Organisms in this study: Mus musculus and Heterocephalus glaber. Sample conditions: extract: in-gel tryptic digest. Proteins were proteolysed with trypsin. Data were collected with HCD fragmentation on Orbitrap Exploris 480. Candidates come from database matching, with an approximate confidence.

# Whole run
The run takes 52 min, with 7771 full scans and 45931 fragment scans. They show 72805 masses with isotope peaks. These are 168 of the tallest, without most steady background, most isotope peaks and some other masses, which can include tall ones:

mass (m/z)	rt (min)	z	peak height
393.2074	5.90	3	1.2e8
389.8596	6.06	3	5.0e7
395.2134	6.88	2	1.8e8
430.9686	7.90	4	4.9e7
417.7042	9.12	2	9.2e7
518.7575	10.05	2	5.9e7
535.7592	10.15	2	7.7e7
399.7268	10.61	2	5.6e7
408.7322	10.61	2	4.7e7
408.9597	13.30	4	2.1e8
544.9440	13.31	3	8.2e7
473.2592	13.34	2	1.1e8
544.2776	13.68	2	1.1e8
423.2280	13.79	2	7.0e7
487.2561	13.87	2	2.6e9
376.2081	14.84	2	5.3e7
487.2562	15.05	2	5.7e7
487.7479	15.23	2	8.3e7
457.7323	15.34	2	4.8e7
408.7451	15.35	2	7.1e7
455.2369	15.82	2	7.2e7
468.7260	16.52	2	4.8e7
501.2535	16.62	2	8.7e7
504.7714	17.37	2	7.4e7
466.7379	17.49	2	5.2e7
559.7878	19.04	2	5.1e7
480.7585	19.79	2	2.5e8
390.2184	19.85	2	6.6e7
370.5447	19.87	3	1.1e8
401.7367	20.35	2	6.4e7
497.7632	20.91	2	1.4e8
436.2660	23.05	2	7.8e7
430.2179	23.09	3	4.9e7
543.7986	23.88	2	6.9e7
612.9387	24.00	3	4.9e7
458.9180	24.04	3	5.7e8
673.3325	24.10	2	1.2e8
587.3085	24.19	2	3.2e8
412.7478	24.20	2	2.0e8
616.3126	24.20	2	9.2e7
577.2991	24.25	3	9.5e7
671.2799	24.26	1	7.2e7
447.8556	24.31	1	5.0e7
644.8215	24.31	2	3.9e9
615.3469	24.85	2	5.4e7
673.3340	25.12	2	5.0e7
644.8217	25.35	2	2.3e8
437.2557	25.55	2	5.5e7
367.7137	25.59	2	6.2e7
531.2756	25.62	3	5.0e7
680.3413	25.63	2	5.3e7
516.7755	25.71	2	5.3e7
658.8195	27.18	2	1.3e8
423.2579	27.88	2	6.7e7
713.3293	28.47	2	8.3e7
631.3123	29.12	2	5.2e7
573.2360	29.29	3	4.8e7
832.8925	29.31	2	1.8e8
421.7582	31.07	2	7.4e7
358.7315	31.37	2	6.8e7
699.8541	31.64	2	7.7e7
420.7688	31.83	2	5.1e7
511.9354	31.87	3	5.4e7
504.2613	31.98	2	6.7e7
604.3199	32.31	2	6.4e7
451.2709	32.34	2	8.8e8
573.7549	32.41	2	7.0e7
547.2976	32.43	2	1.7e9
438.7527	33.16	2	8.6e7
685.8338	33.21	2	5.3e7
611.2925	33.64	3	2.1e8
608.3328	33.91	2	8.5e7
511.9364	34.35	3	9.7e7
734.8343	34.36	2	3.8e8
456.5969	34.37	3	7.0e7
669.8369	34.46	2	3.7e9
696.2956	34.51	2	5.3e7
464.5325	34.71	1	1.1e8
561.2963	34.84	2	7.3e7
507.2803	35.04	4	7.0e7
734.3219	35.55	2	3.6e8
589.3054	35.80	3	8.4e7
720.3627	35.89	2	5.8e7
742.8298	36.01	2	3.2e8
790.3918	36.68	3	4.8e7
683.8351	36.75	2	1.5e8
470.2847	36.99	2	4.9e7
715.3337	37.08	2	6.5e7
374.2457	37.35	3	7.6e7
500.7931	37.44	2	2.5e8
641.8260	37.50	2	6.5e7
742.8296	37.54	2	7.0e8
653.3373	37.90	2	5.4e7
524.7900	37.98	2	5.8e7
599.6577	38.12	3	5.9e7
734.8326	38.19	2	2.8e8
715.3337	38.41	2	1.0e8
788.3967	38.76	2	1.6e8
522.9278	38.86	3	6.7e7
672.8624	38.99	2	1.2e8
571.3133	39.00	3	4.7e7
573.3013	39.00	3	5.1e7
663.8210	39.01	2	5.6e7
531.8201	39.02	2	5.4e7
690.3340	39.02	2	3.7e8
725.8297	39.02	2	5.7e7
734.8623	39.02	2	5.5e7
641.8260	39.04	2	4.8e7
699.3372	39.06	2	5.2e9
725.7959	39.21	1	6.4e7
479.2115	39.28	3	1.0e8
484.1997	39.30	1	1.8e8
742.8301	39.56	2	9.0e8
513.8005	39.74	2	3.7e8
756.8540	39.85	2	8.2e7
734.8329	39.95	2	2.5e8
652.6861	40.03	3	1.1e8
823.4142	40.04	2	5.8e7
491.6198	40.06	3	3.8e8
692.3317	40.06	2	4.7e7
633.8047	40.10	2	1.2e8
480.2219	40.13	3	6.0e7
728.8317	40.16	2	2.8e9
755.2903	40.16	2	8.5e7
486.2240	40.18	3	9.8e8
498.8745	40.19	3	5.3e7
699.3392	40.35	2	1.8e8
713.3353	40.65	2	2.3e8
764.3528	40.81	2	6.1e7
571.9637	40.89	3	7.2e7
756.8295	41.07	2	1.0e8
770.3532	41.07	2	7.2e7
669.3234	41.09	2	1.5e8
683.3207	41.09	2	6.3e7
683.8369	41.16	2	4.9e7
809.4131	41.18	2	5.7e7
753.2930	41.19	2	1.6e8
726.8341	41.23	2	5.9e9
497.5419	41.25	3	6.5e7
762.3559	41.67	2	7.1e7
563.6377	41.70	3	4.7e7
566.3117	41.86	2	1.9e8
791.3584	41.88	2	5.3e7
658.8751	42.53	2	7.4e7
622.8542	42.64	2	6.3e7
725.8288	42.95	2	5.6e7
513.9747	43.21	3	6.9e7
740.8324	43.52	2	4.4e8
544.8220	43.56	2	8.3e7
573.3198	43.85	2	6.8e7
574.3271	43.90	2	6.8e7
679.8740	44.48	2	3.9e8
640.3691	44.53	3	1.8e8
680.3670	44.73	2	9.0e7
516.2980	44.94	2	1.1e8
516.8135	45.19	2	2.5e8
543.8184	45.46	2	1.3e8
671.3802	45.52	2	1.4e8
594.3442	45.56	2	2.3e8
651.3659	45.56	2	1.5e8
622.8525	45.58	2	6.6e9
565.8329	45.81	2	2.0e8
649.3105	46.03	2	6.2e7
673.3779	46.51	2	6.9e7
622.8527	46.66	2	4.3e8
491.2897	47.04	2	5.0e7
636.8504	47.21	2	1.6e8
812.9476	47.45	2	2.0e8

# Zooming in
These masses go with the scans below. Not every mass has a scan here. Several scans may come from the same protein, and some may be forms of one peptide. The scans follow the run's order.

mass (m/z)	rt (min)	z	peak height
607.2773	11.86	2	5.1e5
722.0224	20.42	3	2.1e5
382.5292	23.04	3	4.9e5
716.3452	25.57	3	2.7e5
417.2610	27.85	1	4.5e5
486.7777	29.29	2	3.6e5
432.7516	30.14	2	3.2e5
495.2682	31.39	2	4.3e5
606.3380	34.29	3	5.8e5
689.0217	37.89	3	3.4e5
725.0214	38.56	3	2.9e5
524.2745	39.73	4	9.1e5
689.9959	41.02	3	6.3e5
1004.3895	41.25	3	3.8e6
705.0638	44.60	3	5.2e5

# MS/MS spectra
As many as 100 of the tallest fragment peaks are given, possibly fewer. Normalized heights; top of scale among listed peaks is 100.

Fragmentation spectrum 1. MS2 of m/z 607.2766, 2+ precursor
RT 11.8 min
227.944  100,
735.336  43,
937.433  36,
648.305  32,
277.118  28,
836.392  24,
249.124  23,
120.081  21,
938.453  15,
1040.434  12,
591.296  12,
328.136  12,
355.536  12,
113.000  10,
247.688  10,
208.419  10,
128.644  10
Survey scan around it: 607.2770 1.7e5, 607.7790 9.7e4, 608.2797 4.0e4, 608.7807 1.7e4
Peaks accounted for: y8 = 648.305, y9 +S = 735.336, y10 +T = 836.392, y11 +T = 937.433, b2 +FE = 277.118, a2 = 249.124, imm F = 120.081
Candidates:
1) FETTSGGGGGTSR	fairly confident, 90%
Source protein: Desmoplakin (Dsp, A0AAX6PBQ4, Heterocephalus glaber)

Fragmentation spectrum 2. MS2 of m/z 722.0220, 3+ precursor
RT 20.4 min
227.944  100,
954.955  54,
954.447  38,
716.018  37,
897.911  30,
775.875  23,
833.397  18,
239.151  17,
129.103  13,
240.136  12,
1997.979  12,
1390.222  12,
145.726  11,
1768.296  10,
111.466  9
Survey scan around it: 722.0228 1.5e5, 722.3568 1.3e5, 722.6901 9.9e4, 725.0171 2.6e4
Peaks accounted for: y13(2+) = 775.875, y14(2+) +D = 833.397, y15(2+) +E = 897.911, y16(2+) +L = 954.447, b2-H2O = 239.151, b2-NH3 = 240.136, precursor-H2O(3+) = 716.018, y16(2+) 13C = 954.955
Candidates:
1) QKLEDSSRETQSQLETER	tentative, 60%
Source protein: Desmoplakin (Dsp, A0AAX6PBQ4, Heterocephalus glaber), if the peptide is right

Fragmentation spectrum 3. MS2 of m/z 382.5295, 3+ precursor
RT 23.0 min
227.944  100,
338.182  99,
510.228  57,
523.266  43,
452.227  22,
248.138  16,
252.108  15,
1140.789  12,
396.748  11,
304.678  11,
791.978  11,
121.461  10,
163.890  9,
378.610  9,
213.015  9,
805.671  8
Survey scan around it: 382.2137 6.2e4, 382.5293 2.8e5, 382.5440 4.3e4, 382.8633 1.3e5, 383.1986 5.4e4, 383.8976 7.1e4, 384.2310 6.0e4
Peaks accounted for: y4 = 510.228, b3 +SLH = 338.182, b4 +N = 452.227, b5 +A = 523.266, int. HN = 252.108
Candidates:
1) SLHNAIGDYR	fairly confident, 90%
Source protein: Desmoplakin (Dsp, A0AAX6PBQ4, Heterocephalus glaber)

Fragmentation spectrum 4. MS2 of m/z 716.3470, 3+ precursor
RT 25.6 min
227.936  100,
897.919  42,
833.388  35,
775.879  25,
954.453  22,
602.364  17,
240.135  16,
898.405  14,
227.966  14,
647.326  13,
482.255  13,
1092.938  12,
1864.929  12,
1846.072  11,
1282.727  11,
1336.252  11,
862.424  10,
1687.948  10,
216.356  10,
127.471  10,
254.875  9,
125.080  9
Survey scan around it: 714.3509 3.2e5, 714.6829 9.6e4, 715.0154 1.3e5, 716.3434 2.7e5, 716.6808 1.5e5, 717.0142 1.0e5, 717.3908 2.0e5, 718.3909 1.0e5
Peaks accounted for: y5 = 647.326, y7 +SQ = 862.424, y13(2+) = 775.879, y14(2+) +D = 833.388, y15(2+) +E = 897.919, y16(2+) +L = 954.453, b2 +[Gln->pyro-Glu]-QK = 240.135, b4 +LE = 482.255
Candidates:
1) [Gln->pyro-Glu]-QKLEDSSRETQSQLETER	fairly confident, 90%
Source protein: Desmoplakin (Dsp, A0AAX6PBQ4, Heterocephalus glaber)

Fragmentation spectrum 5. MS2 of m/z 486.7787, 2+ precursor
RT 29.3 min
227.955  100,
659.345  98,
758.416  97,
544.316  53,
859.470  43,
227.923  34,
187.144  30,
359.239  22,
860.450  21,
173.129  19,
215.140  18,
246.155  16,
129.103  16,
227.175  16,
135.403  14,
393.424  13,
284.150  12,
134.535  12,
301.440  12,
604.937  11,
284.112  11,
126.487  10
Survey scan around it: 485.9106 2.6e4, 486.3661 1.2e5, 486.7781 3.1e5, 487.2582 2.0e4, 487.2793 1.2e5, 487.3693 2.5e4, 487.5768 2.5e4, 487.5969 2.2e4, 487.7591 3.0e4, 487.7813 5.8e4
Peaks accounted for: y2 +AR = 246.155, y3 +I = 359.239, y5 +NA = 544.316, y6 +D = 659.345, y7 +V = 758.416, y8 +T = 859.470, b2 +LT = 215.140, a2 = 187.144
Candidates:
1) LTVDNAIAR	confident, 99%
Source protein: Desmoplakin (Dsp, A0AAX6PBQ4, Heterocephalus glaber)

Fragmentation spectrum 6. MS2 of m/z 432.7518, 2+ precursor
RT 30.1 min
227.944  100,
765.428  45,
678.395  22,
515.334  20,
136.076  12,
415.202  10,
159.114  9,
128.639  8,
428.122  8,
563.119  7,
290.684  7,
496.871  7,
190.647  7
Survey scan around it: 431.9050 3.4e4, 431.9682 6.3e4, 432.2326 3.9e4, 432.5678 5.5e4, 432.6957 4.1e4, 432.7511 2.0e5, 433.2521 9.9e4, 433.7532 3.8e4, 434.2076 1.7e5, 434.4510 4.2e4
Peaks accounted for: y4 = 515.334, y5 +Y = 678.395, y6 +S = 765.428, a2 = 159.114, imm Y = 136.076
Candidates:
1) VSYVQLR	fairly confident, 90%
Source protein: Desmoplakin (Dsp, A0AAX6PBQ4, Heterocephalus glaber)

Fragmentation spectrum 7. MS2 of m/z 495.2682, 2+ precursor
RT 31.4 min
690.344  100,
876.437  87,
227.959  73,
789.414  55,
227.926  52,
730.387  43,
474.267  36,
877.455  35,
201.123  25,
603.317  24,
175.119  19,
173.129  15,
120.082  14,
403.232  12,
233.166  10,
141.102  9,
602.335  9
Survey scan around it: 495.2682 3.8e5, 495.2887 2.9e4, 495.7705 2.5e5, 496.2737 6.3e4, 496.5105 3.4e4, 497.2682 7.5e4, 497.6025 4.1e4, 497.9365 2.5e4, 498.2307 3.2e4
Peaks accounted for: y1 +R = 175.119, y3 +ID = 403.232, y4 +A = 474.267, y5 +E = 603.317, y6 +S = 690.344, y7 +V = 789.414, y8 +S = 876.437, b2 +IS = 201.123, a2 = 173.129
Candidates:
1) ISVSEAIDR	confident, 99%
Source protein: Desmoplakin (Dsp, A0AAX6PBQ4, Heterocephalus glaber)

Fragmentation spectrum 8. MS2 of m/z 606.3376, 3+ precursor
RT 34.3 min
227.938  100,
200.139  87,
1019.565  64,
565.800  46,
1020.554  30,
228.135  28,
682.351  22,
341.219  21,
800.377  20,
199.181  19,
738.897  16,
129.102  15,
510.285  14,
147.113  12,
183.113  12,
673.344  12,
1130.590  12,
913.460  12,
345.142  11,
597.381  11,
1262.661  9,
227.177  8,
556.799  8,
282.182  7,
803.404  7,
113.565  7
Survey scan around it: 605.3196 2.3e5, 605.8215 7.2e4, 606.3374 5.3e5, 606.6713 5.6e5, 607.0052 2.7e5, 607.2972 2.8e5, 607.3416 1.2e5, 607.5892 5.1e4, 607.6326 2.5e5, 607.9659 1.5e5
Peaks accounted for: y1 +K = 147.113, y9 = 1019.565, y9(2+) = 510.285, y11 +DQ = 1262.661, y12(2+) +T = 682.351, y13(2+) +L = 738.897, b2 +NL = 228.135, b3 +L = 341.219, y1-H2O = 129.102, y10-NH3 = 1130.590, y10-NH3(2+) = 565.800, y12-H2O(2+) = 673.344, a2 = 200.139, int. LL-CO = 199.181, int. LL = 227.177, int. TDQ = 345.142
Candidates:
1) NLLLTDQPSTHHITVK	fairly confident, 90%
Source protein: Desmoplakin (Dsp, A0AAX6PBQ4, Heterocephalus glaber)

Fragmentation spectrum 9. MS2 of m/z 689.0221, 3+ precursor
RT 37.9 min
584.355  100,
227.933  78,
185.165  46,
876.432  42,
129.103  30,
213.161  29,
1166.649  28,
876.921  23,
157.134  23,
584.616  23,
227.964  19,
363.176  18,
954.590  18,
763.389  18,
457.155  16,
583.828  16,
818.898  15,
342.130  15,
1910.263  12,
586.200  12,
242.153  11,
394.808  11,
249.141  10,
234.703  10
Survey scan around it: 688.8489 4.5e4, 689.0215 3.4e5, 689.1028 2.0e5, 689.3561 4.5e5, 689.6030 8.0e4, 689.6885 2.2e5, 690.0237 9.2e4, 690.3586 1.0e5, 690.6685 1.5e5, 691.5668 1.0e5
Peaks accounted for: y5 = 584.355, y8 +ELK = 954.590, y10 +PD = 1166.649, y10(2+) = 583.828, y13(2+) +DDE = 763.389, y15(2+) +PE = 876.432, b2 +LV = 213.161, y14-H2O(2+) = 818.898, a2 = 185.165, int. LQ = 242.153, int. PED = 342.130, int. PEDD = 457.155, int. PEDDE = 586.200
Candidates:
1) LVTPEDDEPDELKPALQR	fairly confident, 90%
Source protein: Protein VAC14 homolog (VAC14, A0A0P6JEV9, Heterocephalus glaber)

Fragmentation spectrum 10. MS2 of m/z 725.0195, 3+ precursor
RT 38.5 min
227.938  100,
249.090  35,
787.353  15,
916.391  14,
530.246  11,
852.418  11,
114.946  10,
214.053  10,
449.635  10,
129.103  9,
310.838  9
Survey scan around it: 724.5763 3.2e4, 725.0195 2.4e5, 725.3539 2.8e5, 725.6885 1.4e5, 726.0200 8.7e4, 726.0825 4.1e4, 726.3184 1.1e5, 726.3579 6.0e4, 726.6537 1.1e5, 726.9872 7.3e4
Peaks accounted for: y4 = 530.246, y7 +AAD = 787.353, y8 +E = 916.391, b2 +TM[Oxidation] = 249.090
Candidates:
1) TM[Oxidation]VQSPSGVILQEAADM[Oxidation]HAR	tentative, 60%
Source protein: Desmoplakin (Dsp, A0AAX6PBQ4, Heterocephalus glaber), if the peptide is right

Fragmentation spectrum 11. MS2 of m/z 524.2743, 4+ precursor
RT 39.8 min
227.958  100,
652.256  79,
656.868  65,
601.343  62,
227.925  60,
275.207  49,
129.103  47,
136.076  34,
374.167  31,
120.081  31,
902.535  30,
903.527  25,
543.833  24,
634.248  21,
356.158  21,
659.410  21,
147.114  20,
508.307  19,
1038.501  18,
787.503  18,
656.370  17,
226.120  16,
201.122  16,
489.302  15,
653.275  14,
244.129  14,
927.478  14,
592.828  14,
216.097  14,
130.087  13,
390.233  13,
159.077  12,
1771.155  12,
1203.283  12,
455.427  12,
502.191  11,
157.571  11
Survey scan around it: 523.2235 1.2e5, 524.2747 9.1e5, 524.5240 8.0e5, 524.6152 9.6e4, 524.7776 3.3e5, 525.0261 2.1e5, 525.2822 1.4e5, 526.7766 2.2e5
Peaks accounted for: y1 +K = 147.114, y2 +K = 275.207, y3 +D = 390.233, y4 +V = 489.302, y6 +GL = 659.410, y7 +K = 787.503, y8 +D = 902.535, y9(2+) +I = 508.307, y10(2+) +A = 543.833, y11(2+) +D = 601.343, b2 +TG = 159.077, b4 +SQ = 374.167, b6 +YD = 652.256, y1-H2O = 129.103, y1-NH3 = 130.087, y11-NH3(2+) = 592.828, y12-H2O(2+) = 656.370, y12-NH3(2+) = 656.868, b4-H2O = 356.158, b6-H2O = 634.248, int. SQ = 216.097, int. DK = 244.129, imm Y = 136.076
Candidates:
1) TGSQYDIQDAIDKGLVDKK	confident, 99%
Source protein: Desmoplakin (Dsp, A0AAX6PBQ4, Heterocephalus glaber)

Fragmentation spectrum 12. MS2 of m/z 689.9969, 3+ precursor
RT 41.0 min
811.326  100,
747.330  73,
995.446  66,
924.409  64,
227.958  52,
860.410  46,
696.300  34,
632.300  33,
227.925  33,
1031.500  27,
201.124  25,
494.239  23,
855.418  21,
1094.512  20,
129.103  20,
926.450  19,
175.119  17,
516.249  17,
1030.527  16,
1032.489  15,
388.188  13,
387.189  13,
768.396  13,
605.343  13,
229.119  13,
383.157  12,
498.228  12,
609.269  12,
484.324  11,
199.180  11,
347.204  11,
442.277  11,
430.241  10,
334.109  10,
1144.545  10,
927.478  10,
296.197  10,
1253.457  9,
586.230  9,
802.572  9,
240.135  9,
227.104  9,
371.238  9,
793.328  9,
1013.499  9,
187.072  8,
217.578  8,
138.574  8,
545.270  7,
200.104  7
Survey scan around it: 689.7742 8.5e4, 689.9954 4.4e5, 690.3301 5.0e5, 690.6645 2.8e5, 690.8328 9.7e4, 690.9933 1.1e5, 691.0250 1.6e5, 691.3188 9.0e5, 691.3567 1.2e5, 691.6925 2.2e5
Peaks accounted for: y1 +R = 175.119, y3 +AT = 347.204, y4 +M[Oxidation] = 494.239, y5 +D = 609.269, y6 +S = 696.300, y7 +D = 811.326, y8 +I = 924.409, y10 +GL = 1094.512, b2 +LS = 201.124, y4-CH4SO = 430.241, y5-CH4SO = 545.270, y6-CH4SO = 632.300, y7-CH4SO = 747.330, y8-CH4SO = 860.410, b3-H2O = 296.197, int. DA = 187.072, int. AQ = 200.104, int. ID = 229.119, int. DAM[Oxidation] = 334.109
Candidates:
1) LSLQDAM[Oxidation]AQGLIDSDM[Oxidation]ATR	confident, 99%
Source protein: Desmoplakin (Dsp, A0AAX6PBQ4, Heterocephalus glaber)

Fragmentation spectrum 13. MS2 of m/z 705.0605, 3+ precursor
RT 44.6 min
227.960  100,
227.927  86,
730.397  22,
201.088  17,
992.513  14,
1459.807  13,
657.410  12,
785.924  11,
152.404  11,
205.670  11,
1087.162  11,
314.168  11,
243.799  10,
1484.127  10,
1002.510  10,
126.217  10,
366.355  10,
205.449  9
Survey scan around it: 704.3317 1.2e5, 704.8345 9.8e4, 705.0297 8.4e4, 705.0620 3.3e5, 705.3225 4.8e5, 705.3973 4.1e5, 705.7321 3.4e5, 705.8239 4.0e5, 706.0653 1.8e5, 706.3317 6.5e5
Peaks accounted for: y6 = 657.410, y9 +YGD = 992.513, y13 = 1459.807, y13(2+) = 730.397, b2 +AE = 201.088, b3 +L = 314.168, y14-NH3(2+) = 785.924
Candidates:
1) AELIVQPELKYGDGIQLAR	fairly confident, 90%
Source protein: Desmoplakin (Dsp, A0AAX6PBQ4, Heterocephalus glaber)

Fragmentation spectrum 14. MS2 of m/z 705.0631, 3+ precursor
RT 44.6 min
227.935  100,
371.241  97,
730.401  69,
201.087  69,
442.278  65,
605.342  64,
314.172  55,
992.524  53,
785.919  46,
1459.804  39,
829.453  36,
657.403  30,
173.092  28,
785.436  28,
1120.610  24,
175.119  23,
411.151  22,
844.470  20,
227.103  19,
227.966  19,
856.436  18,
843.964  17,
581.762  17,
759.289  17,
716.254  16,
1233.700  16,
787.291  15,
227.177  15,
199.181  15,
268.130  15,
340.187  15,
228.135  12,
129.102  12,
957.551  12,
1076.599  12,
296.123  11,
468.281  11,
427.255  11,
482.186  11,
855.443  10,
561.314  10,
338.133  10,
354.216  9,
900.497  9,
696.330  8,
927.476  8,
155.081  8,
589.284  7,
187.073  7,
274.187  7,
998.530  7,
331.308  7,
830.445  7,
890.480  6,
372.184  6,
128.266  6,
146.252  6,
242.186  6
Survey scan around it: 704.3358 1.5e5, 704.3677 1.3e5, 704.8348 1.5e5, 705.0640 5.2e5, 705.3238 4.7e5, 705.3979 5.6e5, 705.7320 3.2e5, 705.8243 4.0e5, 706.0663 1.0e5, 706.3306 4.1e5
Same precursor as scan 13 and at about the same time. The peaks in common include that scan's b2, b3, y6, y9, y13 and y13(2+).
Peaks accounted for: y1 +R = 175.119, y6 = 657.403, y8 +GD = 829.453, y9 +Y = 992.524, y10 +K = 1120.610, y11 +L = 1233.700, y13 +PE = 1459.804, y13(2+) = 730.401, y15(2+) +VQ = 843.964, y16(2+) +I = 900.497, b2 +AE = 201.087, b3 +L = 314.172, b4 +I = 427.255, y14-NH3(2+) = 785.919, a2 = 173.092, int. LI-CO = 199.181, int. PE = 227.103, int. LI = 227.177, int. VQ = 228.135, int. LK = 242.186, int. PEL = 340.187, int. PELK = 468.281, y15(2+) 13C = 844.470
Candidates:
1) AELIVQPELKYGDGIQLAR	confident, 99%
Source protein: Desmoplakin (Dsp, A0AAX6PBQ4, Heterocephalus glaber)

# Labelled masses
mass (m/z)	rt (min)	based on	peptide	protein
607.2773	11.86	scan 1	FETTSGGGGGTSR	Dsp
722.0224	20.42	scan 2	QKLEDSSRETQSQLETER (uncertain)	Dsp, if the peptide is right
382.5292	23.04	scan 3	SLHNAIGDYR	Dsp
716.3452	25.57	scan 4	[Gln->pyro-Glu]-QKLEDSSRETQSQLETER	Dsp
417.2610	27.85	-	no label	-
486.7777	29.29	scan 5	LTVDNAIAR	Dsp
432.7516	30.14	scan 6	VSYVQLR	Dsp
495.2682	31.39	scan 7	ISVSEAIDR	Dsp
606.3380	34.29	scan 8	NLLLTDQPSTHHITVK	Dsp
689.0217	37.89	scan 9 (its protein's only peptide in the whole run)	LVTPEDDEPDELKPALQR	VAC14 (rests on one peptide)
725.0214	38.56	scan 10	TM[Oxidation]VQSPSGVILQEAADM[Oxidation]HAR (uncertain)	Dsp, if the peptide is right
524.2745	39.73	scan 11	TGSQYDIQDAIDKGLVDKK	Dsp
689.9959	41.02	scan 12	LSLQDAM[Oxidation]AQGLIDSDM[Oxidation]ATR	Dsp
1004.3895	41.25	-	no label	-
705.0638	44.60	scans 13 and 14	AELIVQPELKYGDGIQLAR	Dsp

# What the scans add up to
- Scans 1, 3, 4, 5, 6, 7, 8, 11, 12, 13 and 14: 10 peptides of Desmoplakin (Dsp, A0AAX6PBQ4, Heterocephalus glaber). These scans cover residues 31-43, 89-107, 227-236, 694-709, 1919-1936, 2071-2079, 2185-2191, 2528-2546, 2635-2643 and 2673-2691 of its 2879 residues. Scans 2 and 10 may belong here too.